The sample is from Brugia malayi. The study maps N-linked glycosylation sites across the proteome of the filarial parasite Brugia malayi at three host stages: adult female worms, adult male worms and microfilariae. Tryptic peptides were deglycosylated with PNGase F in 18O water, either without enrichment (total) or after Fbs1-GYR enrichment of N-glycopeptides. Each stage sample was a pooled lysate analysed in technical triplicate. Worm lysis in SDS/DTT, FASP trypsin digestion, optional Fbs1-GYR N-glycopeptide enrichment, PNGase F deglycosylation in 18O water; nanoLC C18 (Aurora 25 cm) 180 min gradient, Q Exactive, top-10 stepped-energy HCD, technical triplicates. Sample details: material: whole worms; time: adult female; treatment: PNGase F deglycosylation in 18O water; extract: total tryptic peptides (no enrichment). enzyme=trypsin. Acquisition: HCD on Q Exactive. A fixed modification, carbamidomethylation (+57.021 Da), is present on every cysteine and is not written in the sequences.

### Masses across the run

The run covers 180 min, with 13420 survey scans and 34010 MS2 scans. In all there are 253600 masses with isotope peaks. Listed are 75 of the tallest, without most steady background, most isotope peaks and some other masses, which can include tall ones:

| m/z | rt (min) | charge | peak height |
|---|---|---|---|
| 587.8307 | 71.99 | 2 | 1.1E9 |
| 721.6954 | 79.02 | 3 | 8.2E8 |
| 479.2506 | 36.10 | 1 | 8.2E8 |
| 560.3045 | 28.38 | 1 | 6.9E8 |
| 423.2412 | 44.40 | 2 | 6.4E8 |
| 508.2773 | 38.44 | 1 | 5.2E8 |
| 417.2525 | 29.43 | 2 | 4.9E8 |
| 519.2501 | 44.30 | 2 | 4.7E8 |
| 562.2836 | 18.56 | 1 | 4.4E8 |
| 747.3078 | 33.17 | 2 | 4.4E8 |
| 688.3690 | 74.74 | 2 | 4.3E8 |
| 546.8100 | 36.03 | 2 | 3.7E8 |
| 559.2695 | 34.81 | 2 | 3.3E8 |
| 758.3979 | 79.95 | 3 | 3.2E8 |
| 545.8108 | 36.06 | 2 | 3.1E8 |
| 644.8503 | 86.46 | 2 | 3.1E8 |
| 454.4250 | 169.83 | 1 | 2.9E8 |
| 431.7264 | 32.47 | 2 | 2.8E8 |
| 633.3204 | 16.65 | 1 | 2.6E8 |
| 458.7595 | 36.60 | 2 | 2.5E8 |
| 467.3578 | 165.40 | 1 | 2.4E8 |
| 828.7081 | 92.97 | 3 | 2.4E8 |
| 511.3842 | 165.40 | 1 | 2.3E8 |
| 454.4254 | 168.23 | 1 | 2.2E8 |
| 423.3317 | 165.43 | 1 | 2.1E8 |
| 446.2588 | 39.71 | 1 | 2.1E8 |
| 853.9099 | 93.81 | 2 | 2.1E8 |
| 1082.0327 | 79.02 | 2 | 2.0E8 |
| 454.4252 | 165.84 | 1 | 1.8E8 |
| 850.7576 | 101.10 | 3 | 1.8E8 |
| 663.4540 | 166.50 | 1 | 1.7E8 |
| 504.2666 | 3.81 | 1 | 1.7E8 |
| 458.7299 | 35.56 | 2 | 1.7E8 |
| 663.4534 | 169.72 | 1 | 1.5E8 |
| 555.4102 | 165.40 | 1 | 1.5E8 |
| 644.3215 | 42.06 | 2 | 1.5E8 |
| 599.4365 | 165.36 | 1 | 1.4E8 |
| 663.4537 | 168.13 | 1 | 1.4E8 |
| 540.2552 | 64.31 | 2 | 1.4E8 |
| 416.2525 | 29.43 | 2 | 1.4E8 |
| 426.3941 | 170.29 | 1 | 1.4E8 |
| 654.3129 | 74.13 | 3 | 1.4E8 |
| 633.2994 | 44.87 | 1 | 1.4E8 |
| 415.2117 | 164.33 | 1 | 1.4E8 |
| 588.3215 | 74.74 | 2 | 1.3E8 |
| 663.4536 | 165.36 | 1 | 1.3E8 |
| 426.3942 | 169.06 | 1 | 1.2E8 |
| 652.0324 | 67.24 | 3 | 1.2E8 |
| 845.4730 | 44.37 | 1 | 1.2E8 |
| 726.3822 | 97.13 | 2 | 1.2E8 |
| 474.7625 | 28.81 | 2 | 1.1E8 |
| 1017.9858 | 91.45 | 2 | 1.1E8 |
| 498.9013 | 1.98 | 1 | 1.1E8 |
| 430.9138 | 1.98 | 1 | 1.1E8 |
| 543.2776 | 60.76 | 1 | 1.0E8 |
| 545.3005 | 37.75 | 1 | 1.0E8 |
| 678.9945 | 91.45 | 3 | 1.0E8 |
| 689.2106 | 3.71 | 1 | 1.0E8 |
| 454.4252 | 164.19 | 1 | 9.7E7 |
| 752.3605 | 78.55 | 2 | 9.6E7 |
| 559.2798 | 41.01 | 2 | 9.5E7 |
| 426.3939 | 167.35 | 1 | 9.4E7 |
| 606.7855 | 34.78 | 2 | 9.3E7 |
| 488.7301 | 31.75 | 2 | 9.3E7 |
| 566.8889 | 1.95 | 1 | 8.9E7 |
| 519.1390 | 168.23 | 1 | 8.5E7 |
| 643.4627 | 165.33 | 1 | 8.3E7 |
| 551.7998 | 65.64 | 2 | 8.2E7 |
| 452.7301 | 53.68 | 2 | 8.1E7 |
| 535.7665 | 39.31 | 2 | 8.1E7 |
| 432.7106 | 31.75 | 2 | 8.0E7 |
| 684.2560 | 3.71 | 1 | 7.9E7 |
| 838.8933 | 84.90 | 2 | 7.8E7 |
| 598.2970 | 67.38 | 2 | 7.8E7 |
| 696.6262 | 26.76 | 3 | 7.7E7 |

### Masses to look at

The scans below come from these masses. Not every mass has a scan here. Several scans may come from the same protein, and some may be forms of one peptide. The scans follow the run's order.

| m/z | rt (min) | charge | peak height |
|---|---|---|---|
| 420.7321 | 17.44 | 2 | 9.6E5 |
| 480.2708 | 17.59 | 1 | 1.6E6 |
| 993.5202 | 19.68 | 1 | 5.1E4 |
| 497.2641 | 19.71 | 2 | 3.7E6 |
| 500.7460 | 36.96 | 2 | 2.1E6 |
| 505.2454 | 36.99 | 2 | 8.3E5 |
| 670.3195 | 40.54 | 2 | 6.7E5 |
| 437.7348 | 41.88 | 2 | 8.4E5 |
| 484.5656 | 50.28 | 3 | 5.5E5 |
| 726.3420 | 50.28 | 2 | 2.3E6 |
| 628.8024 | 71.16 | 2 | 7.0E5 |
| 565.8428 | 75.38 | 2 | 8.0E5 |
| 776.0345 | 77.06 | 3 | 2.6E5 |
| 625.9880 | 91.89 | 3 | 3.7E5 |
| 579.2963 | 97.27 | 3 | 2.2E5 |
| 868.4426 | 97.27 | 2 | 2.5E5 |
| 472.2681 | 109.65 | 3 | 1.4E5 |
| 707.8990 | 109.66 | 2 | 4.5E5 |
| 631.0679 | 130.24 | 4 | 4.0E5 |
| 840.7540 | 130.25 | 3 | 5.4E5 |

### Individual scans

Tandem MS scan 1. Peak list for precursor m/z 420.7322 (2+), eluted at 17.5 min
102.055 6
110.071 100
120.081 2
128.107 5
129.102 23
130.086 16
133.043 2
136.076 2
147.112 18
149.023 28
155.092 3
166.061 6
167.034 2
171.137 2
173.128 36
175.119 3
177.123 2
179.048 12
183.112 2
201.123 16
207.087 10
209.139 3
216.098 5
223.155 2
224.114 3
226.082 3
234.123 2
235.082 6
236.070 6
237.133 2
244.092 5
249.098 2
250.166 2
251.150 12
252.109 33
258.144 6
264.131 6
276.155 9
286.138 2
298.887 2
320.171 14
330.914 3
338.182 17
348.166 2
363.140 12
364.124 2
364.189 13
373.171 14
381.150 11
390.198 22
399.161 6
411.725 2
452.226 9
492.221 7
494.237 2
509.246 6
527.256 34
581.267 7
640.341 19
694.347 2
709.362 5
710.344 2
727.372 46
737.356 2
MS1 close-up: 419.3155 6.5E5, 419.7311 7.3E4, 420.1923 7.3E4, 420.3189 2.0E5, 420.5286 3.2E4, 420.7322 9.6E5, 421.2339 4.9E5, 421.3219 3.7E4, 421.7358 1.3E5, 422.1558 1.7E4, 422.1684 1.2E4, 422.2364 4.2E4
Identified fragments:
147.11 y1
276.16 y2
390.20 y3
527.26 y4
264.13 y4²⁺
640.34 y5
727.37 y6
364.19 y6²⁺
201.12 b2
694.35 b6
129.10 y1-H2O
130.09 y1-NH3
258.14 y2-H2O
373.17 y3-NH3
509.25 y4-H2O
709.36 y6-H2O
710.34 y6-NH3
183.11 b2-H2O
173.13 a2
411.73 prec-H2O²⁺
216.10 int. NE-CO
223.16 int. IH-CO
224.11 int. HN-CO
226.08 int. NE-H2O
244.09 int. NE
251.15 int. IH
252.11 int. HN
320.17 int. SIH-H2O
338.18 int. SIH
363.14 int. HNE-H2O
381.15 int. HNE
452.23 int. SIHN
494.24 int. IHNE
102.06 immonium E
110.07 immonium H
Leading candidate: ISIHNEK
Confidence: 95%
Protein: Citrate synthase (bma-cts-1, A0A0H5S3C9)

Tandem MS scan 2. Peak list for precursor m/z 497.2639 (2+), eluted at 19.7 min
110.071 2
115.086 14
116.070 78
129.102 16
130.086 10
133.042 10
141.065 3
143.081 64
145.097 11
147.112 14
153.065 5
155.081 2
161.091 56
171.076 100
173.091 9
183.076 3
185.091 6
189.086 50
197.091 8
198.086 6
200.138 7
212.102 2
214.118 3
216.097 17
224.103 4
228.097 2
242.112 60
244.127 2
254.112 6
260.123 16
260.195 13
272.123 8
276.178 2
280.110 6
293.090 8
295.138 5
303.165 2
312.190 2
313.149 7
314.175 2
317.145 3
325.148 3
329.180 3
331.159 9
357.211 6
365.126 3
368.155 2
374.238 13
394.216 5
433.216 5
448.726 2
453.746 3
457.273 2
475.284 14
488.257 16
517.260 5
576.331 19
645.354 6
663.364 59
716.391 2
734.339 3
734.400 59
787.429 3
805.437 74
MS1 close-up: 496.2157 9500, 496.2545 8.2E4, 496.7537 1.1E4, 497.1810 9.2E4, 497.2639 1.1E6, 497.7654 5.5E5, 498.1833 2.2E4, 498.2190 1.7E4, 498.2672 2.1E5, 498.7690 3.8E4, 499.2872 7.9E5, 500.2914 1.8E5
Identified fragments:
147.11 y1
260.20 y2
374.24 y3
475.28 y4
576.33 y5
663.36 y6
734.40 y7
805.44 y8
453.75 y9²⁺
189.09 b2
260.12 b3
331.16 b4
129.10 y1-H2O
130.09 y1-NH3
357.21 y3-NH3
457.27 y4-H2O
645.35 y6-H2O
716.39 y7-H2O
787.43 y8-H2O
394.22 y8-H2O²⁺
171.08 b2-H2O
242.11 b3-H2O
313.15 b4-H2O
161.09 a2
303.17 a4
488.26 prec-H2O²⁺
115.09 int. AA-CO
143.08 int. AA
145.10 int. TA-CO
155.08 int. TA-H2O
173.09 int. TA
198.09 int. TN-H2O
216.10 int. TN
244.13 int. TAA
317.15 int. TTN
329.18 int. TNL
Leading candidate: STAASTTNLK
Confidence: 99%
Protein: Citrate synthase (bma-cts-1, A0A0H5S3C9)

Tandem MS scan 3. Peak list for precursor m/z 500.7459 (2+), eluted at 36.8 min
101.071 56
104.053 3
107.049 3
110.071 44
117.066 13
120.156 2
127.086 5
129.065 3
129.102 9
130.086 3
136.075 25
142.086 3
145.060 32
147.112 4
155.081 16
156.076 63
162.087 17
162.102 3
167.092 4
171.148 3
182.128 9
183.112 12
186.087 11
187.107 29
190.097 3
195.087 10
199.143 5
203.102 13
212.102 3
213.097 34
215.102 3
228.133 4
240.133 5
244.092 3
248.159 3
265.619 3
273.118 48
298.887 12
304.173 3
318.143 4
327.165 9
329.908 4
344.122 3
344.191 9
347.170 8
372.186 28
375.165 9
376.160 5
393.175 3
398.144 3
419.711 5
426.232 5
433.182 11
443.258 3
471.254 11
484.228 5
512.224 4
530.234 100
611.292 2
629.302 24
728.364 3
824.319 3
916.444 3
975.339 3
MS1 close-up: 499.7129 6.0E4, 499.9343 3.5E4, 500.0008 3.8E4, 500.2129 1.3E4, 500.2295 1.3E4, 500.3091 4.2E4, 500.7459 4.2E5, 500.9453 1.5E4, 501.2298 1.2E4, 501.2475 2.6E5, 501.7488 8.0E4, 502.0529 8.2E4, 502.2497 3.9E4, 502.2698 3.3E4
Identified fragments:
156.08 y1
213.10 y2
376.16 y3
433.18 y4
530.23 y5
265.62 y5²⁺
629.30 y6
728.36 y7
145.06 b2
273.12 b3
372.19 b4
471.25 b5
195.09 y2-H2O
117.07 a2
344.19 a4
443.26 a5
127.09 int. PG-CO
155.08 int. PG
171.15 int. VV-CO
186.09 int. GQ
199.14 int. VV
228.13 int. QV
318.14 int. PGY
375.17 int. PGYG
101.07 immonium Q
110.07 immonium H
136.08 immonium Y
Leading candidate: SGQVVPGYGH
Confidence: 99%
Protein: Citrate synthase (bma-cts-1, A0A0H5S3C9)

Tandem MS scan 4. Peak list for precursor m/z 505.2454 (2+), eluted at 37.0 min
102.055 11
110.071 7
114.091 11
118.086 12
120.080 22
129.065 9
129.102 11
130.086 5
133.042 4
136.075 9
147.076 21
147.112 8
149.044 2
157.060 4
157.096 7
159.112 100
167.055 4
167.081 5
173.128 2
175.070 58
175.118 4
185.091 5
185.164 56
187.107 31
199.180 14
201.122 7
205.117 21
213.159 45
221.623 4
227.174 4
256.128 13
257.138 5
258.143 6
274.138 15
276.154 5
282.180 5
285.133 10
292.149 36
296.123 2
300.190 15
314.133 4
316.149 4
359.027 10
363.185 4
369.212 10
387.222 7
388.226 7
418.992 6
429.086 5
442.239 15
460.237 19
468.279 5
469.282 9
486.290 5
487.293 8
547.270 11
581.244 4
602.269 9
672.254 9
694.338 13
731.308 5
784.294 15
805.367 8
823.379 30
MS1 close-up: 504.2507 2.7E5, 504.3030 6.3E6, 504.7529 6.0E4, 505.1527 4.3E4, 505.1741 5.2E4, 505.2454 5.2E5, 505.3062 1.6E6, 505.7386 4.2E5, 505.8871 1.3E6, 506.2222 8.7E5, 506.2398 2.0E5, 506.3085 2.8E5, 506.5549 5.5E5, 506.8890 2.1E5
Identified fragments:
147.11 y1
276.15 y2
363.19 y3
460.24 y4
547.27 y5
274.14 y5²⁺
694.34 y6
823.38 y7
187.11 b2
316.15 b3
129.10 y1-H2O
130.09 y1-NH3
258.14 y2-H2O
805.37 y7-H2O
159.11 a2
296.12 int. PSE-H2O
314.13 int. PSE
102.06 immonium E
120.08 immonium F
Leading candidate: SVEFSPSEK
Confidence: 99%
Protein: BMA-NOAH-2 (bma-noah-2, A0A0J9XW65)

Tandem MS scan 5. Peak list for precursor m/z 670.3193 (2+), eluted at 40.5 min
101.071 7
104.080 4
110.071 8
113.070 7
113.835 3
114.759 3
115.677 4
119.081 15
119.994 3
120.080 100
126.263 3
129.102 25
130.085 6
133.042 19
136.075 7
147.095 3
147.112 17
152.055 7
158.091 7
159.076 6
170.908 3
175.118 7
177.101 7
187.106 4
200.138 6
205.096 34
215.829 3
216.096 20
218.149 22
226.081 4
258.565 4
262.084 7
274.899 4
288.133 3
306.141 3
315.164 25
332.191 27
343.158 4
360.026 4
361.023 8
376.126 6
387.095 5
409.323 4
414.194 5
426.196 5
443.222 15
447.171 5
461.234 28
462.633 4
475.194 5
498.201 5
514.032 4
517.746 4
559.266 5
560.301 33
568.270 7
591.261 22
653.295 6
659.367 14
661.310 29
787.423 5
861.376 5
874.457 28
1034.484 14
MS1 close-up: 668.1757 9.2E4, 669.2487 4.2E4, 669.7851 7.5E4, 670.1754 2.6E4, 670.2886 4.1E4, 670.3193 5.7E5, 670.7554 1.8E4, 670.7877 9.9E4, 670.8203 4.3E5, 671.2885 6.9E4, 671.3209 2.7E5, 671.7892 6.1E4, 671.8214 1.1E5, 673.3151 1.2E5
Identified fragments:
147.11 y1
218.15 y2
332.19 y3
461.23 y4
560.30 y5
659.37 y6
787.42 y7
874.46 y8
1034.48 y9
517.75 y9²⁺
568.27 y10²⁺
205.10 b2
306.14 b3
129.10 y1-H2O
130.09 y1-NH3
200.14 y2-H2O
315.16 y3-NH3
443.22 y4-H2O
559.27 y10-H2O²⁺
288.13 b3-H2O
177.10 a2
661.31 prec-H2O²⁺
159.08 int. GT
216.10 int. SQ
262.08 int. TC
343.16 int. VEN
376.13 int. CSQ
414.19 int. VENA
475.19 int. CSQV
101.07 immonium Q
120.08 immonium F
133.04 immonium C(cam)
Leading candidate: FGTCSQVVENAK
Confidence: 99%
Protein: BMA-NOAH-2 (bma-noah-2, A0A0J9XW65)

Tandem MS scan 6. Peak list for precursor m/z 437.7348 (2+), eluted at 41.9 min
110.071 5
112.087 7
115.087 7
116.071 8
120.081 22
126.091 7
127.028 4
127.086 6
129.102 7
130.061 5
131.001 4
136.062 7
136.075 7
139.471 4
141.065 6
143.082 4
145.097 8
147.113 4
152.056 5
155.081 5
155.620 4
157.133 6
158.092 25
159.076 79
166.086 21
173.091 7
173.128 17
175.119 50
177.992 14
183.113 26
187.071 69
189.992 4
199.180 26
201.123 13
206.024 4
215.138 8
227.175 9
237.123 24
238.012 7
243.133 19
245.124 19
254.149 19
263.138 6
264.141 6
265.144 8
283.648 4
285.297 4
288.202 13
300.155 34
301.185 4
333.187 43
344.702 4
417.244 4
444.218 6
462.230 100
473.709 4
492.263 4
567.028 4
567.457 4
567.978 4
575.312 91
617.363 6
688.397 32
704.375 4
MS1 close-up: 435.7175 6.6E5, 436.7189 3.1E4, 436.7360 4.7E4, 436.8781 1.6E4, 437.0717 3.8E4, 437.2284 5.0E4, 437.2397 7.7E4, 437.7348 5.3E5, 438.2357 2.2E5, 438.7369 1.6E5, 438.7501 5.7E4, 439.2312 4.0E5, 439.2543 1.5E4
Identified fragments:
175.12 y1
333.19 y3
462.23 y4
575.31 y5
688.40 y6
344.70 y6²⁺
187.07 b2
300.16 b3
158.09 y1-NH3
245.12 y2-NH3
444.22 y4-H2O
159.08 a2
199.18 int. LL-CO
215.14 int. LE-CO
227.18 int. LL
243.13 int. LE
112.09 immonium R-NH3
Leading candidate: DALLEASR
Confidence: 85%
Protein: BMA-TLN-1, isoform a (bma-tln-1, A0A0J9Y905)

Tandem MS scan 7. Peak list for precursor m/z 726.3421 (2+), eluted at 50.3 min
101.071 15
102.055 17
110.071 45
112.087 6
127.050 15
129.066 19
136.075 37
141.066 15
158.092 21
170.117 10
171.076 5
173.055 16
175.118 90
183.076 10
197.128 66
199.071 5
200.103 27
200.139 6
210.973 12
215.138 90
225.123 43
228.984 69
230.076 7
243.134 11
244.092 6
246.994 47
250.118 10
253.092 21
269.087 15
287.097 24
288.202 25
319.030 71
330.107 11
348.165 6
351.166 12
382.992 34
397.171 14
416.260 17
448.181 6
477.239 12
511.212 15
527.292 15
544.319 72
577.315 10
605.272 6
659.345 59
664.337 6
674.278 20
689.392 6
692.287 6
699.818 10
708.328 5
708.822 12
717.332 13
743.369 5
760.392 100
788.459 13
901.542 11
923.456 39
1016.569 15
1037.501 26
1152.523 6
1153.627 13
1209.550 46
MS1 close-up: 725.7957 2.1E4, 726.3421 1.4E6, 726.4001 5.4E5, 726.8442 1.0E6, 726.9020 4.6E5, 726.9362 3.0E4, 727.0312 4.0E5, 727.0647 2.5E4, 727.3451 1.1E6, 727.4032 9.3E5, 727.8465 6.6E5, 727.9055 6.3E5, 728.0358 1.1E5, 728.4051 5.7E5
Identified fragments:
175.12 y1
288.20 y2
416.26 y3
544.32 y4
659.35 y5
760.39 y6
923.46 y7
1037.50 y8
1152.52 y9
1209.55 y10
605.27 y10²⁺
243.13 b2
692.29 b6
158.09 y1-NH3
527.29 y4-NH3
743.37 y6-NH3
225.12 b2-H2O
397.17 b4-H2O
511.21 b5-H2O
674.28 b6-H2O
102.06 a1
215.14 a2
717.33 prec-H2O²⁺
173.06 int. GD
230.08 int. DN
244.09 int. DQ
287.10 int. GDN
101.07 immonium Q
112.09 immonium R-NH3
136.08 immonium Y
Leading candidate: ELGDNYTDQQLR
Confidence: 99%
Protein: Citrate synthase (bma-cts-1, A0A0H5S3C9)

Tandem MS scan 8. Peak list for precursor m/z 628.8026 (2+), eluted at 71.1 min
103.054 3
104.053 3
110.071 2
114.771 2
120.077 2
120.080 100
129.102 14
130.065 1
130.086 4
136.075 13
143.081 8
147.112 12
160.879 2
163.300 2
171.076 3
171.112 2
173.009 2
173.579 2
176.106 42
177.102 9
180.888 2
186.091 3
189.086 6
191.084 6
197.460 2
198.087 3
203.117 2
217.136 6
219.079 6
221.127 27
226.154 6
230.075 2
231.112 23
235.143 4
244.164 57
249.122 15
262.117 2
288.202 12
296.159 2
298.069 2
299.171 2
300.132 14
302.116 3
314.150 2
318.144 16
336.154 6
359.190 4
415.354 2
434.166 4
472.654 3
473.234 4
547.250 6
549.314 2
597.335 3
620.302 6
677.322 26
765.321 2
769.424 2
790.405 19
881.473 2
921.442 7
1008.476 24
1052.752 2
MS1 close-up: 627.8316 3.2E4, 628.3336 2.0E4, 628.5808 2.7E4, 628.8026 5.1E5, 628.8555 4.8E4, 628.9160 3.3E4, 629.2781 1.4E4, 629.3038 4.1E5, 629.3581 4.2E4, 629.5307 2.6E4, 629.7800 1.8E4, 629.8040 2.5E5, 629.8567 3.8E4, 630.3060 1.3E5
Identified fragments:
147.11 y1
244.16 y2
359.19 y3
473.23 y4
620.30 y5
677.32 y6
790.41 y7
921.44 y8
1008.48 y9
249.12 b2
336.15 b3
129.10 y1-H2O
130.09 y1-NH3
226.15 y2-H2O
231.11 b2-H2O
318.14 b3-H2O
221.13 a2
171.08 int. TS-H2O
171.11 int. LG
189.09 int. TS
191.08 int. SM-CO
219.08 int. SM
230.08 int. ND
262.12 int. FN
434.17 int. GFND
104.05 immonium M
120.08 immonium F
Leading candidate: FTSMLGFNDPK
Confidence: 99%
Protein: Citrate synthase (bma-cts-1, A0A0H5S3C9)

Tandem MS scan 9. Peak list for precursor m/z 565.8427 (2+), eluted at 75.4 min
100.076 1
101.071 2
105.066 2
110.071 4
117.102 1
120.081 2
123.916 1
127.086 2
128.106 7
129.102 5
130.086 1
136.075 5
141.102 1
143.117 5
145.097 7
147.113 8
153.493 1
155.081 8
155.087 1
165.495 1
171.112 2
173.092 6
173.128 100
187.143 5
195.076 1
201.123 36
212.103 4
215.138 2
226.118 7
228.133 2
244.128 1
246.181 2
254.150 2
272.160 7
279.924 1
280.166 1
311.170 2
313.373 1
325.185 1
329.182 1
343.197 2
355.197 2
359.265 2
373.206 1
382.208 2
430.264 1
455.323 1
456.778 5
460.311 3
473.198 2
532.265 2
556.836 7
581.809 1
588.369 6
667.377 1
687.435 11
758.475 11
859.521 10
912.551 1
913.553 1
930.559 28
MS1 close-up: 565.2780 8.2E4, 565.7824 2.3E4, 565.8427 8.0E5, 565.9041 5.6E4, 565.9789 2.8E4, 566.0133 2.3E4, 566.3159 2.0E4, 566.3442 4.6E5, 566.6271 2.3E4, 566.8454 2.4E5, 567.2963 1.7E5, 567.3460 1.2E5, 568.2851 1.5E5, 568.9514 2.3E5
Identified fragments:
147.11 y1
246.18 y2
359.27 y3
460.31 y4
588.37 y5
687.44 y6
758.48 y7
859.52 y8
430.26 y8²⁺
930.56 y9
201.12 b2
272.16 b3
373.21 b4
129.10 y1-H2O
130.09 y1-NH3
912.55 y9-H2O
456.78 y9-H2O²⁺
254.15 b3-H2O
355.20 b4-H2O
173.13 a2
556.84 prec-H2O²⁺
143.12 int. AV-CO
145.10 int. AT-CO
155.08 int. AT-H2O
171.11 int. AV
173.09 int. AT
187.14 int. TL-CO
215.14 int. TL
226.12 int. ATA-H2O
228.13 int. VQ
244.13 int. ATA
311.17 int. VQT-H2O
325.19 int. QTL-H2O
329.18 int. VQT
343.20 int. QTL
101.07 immonium Q
913.55 y9-H2O iso1
Leading candidate: SIATAVQTLVK
Confidence: 99%
Protein: BMA-TLN-1, isoform a (bma-tln-1, A0A0J9Y905)

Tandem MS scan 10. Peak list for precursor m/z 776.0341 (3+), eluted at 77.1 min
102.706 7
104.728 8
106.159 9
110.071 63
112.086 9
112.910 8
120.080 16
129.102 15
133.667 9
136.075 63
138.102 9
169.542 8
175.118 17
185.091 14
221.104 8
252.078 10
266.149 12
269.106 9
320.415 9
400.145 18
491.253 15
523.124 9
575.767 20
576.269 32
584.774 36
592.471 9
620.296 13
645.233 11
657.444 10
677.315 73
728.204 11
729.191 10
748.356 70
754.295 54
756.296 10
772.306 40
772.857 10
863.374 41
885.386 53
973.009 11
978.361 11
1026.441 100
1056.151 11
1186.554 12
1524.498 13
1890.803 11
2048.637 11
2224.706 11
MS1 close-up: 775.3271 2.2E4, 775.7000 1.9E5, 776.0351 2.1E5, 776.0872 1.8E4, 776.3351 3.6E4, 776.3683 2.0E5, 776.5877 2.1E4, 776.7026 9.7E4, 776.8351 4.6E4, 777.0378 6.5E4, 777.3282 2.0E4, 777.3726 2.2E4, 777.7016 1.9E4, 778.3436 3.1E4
Identified fragments:
175.12 y1
491.25 y4
620.30 y5
677.32 y6
748.36 y7
863.37 y8
1026.44 y9
400.15 b3
772.31 b7
885.39 b8
1186.55 b11
754.30 b7-H2O
584.77 b11-H2O²⁺
269.11 int. MH
110.07 immonium H
112.09 immonium R-NH3
136.08 immonium Y
Leading candidate: MMHEGSVIVTTIYDAGETNTR as its M+1 isotope
Confidence: 99%
Protein: BMA-NOAH-2 (bma-noah-2, A0A0J9XW65)

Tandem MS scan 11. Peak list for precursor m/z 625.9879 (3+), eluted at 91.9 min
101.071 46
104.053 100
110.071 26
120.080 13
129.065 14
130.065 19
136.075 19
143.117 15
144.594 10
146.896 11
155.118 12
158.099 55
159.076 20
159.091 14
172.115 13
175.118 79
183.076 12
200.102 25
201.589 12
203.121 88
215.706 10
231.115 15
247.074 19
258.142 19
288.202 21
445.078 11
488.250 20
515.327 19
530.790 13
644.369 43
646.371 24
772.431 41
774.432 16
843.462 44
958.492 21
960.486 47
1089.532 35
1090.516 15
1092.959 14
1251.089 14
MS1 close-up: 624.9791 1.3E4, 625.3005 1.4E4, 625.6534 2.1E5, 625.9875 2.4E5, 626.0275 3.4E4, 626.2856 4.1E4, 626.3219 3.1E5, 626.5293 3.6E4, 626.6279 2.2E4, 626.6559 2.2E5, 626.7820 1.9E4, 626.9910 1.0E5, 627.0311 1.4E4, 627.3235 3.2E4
Identified fragments:
175.12 y1
288.20 y2
515.33 y4
644.37 y5
772.43 y6
843.46 y7
958.49 y8
1089.53 y9
231.12 b2
488.25 b5
203.12 a2
200.10 int. AQ
247.07 int. MD
258.14 int. SGI
101.07 immonium Q
104.05 immonium M
Leading candidate: MVSGIAQVMDAQEQVLR as its M+1 isotope
Confidence: 99%
Protein: BMA-TLN-1, isoform a (bma-tln-1, A0A0J9Y905)

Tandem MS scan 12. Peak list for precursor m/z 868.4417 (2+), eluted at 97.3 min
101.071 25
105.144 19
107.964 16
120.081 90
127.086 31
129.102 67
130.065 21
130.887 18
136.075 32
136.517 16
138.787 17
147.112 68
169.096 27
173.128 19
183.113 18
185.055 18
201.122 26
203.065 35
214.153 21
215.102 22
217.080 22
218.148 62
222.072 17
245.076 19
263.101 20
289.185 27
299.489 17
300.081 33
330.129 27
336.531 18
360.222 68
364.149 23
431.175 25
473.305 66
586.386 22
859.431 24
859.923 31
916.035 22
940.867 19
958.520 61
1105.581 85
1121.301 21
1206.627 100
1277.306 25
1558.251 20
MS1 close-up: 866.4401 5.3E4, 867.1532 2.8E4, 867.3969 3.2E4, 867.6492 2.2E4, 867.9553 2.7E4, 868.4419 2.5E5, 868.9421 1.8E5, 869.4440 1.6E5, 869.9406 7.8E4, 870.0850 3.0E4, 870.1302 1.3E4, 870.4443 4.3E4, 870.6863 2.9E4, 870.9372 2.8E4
Identified fragments:
147.11 y1
218.15 y2
289.19 y3
360.22 y4
473.31 y5
586.39 y6
958.52 y9
1105.58 y10
1206.63 y11
215.10 b2
330.13 b3
129.10 y1-H2O
201.12 y2-NH3
859.43 prec-H2O²⁺
859.92 prec-NH3²⁺
185.06 int. DS-H2O
203.07 int. DS
217.08 int. DE-CO
245.08 int. DE
263.10 int. FD
364.15 int. TFD
431.18 int. DDSL
101.07 immonium Q
120.08 immonium F
Leading candidate: VDDSLTFDEQILAAAK
Confidence: 99%
Protein: BMA-TLN-1, isoform a (bma-tln-1, A0A0J9Y905)

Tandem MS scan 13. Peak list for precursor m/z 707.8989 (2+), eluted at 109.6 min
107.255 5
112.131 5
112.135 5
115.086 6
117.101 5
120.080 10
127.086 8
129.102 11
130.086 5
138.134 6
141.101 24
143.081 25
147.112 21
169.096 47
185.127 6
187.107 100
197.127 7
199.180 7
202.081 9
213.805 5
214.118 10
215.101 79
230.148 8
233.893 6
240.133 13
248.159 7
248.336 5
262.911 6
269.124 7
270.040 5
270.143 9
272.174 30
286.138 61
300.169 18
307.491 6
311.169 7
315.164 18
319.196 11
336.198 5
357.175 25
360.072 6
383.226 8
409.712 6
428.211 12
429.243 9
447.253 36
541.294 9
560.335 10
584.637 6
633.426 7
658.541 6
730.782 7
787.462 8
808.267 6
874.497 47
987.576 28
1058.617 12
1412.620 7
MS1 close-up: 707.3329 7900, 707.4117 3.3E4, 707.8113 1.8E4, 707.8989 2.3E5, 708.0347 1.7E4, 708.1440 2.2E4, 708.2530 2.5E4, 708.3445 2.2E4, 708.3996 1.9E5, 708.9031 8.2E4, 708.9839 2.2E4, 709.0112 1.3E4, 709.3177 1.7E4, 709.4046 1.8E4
Identified fragments:
147.11 y1
248.16 y2
319.20 y3
447.25 y4
560.34 y5
787.46 y7
874.50 y8
987.58 y9
1058.62 y10
215.10 b2
286.14 b3
357.18 b4
428.21 b5
541.29 b6
129.10 y1-H2O
130.09 y1-NH3
230.15 y2-H2O
429.24 y4-H2O
187.11 a2
115.09 int. AA-CO
143.08 int. AA
185.13 int. AL
202.08 int. SN
214.12 int. AAA
315.16 int. LSN
Leading candidate: DVAAALSNLIQATK
Confidence: 99%
Protein: BMA-TLN-1, isoform a (bma-tln-1, A0A0J9Y905)

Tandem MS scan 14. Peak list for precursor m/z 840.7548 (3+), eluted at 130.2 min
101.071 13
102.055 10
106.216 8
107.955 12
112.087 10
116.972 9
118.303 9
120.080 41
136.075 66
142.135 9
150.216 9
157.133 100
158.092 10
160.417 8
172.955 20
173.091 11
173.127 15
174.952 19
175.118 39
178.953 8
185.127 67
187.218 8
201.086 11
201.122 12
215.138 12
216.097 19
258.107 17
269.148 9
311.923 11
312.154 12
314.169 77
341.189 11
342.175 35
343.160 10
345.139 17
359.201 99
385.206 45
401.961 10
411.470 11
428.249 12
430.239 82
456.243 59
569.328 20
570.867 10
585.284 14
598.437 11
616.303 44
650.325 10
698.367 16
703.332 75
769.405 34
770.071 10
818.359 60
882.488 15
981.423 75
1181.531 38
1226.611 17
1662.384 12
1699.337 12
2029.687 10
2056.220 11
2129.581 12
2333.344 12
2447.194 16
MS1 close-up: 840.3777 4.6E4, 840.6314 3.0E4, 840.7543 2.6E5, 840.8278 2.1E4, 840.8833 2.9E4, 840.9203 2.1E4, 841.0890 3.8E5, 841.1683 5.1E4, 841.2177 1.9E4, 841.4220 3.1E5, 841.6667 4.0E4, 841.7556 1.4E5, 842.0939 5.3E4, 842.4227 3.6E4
Identified fragments:
175.12 y1
359.20 y3
430.24 y4
616.30 y6
703.33 y7
818.36 y8
981.42 y9
1181.53 y11
185.13 b2
314.17 b3
385.21 b4
456.24 b5
569.33 b6
698.37 b7
769.41 b8
882.49 b9
1226.61 b12
158.09 y1-NH3
341.19 y3-H2O
342.18 y3-NH3
157.13 a2
428.25 a5
173.09 int. EA-CO
173.13 int. IS-CO
201.09 int. EA
201.12 int. IS
216.10 int. SQ
258.11 int. QE
345.14 int. SQE
101.07 immonium Q
102.06 immonium E
112.09 immonium R-NH3
136.08 immonium Y
Leading candidate: ALEAAIEAISQEISLYDSGEAPSR
Confidence: 99%
Protein: BMA-TLN-1, isoform a (bma-tln-1, A0A0J9Y905)

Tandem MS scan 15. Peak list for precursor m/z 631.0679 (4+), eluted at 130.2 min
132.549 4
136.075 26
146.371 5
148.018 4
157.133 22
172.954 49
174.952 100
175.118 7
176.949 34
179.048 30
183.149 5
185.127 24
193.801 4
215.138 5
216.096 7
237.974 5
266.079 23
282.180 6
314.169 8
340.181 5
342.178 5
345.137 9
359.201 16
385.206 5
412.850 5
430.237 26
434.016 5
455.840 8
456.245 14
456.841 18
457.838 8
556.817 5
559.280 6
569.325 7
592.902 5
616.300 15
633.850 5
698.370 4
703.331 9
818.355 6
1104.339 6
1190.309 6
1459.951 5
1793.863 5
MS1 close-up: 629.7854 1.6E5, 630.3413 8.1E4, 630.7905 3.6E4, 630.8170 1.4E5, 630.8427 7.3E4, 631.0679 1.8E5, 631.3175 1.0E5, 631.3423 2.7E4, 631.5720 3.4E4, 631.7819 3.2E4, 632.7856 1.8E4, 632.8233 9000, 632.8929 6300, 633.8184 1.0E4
Identified fragments:
175.12 y1
359.20 y3
430.24 y4
559.28 y5
616.30 y6
703.33 y7
818.36 y8
185.13 b2
314.17 b3
385.21 b4
456.25 b5
569.33 b6
698.37 b7
342.18 y3-NH3
157.13 a2
345.14 int. SQE
136.08 immonium Y
Leading candidate: ALEAAIEAISQEISLYDSGEAPSR as its M+1 isotope
Confidence: 99%
Protein: BMA-TLN-1, isoform a (bma-tln-1, A0A0J9Y905)

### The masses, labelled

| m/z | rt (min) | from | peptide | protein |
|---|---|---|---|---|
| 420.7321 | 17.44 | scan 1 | ISIHNEK | bma-cts-1 |
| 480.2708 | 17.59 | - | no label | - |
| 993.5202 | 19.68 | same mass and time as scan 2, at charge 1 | STAASTTNLK | bma-cts-1 |
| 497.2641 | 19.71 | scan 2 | STAASTTNLK | bma-cts-1 |
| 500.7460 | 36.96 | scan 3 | SGQVVPGYGH | bma-cts-1 |
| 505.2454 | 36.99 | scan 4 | SVEFSPSEK | bma-noah-2 |
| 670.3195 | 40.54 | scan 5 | FGTCSQVVENAK | bma-noah-2 |
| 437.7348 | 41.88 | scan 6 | DALLEASR | bma-tln-1 |
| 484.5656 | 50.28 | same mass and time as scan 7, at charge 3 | ELGDNYTDQQLR | bma-cts-1 |
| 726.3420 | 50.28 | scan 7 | ELGDNYTDQQLR | bma-cts-1 |
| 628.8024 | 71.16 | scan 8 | FTSMLGFNDPK | bma-cts-1 |
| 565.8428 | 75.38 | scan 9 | SIATAVQTLVK | bma-tln-1 |
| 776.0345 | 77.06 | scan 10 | MMHEGSVIVTTIYDAGETNTR as its M+1 isotope | bma-noah-2 |
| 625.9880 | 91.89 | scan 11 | MVSGIAQVMDAQEQVLR as its M+1 isotope | bma-tln-1 |
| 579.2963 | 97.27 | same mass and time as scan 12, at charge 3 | VDDSLTFDEQILAAAK | bma-tln-1 |
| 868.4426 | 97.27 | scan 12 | VDDSLTFDEQILAAAK | bma-tln-1 |
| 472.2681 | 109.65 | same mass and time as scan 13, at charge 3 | DVAAALSNLIQATK | bma-tln-1 |
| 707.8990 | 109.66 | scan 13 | DVAAALSNLIQATK | bma-tln-1 |
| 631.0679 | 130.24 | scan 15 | ALEAAIEAISQEISLYDSGEAPSR as its M+1 isotope | bma-tln-1 |
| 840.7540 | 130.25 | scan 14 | ALEAAIEAISQEISLYDSGEAPSR | bma-tln-1 |

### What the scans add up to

- Scans 1, 2, 3, 7 and 8: 5 peptides of Citrate synthase (bma-cts-1, A0A0H5S3C9). These scans cover residues 79-88, 95-101, 294-304, 372-383 and 392-401 of its 518 residues.
- Scans 4, 5 and 10: 3 peptides of BMA-NOAH-2 (bma-noah-2, A0A0J9XW65). These scans cover residues 265-273, 424-435 and 494-514 of its 743 residues.
- Scans 6, 9, 11, 12, 13, 14 and 15: 6 peptides of BMA-TLN-1, isoform a (bma-tln-1, A0A0J9Y905). These scans cover residues 2091-2104, 2150-2173, 2273-2280, 2340-2366 and 2496-2512 of its 2542 residues.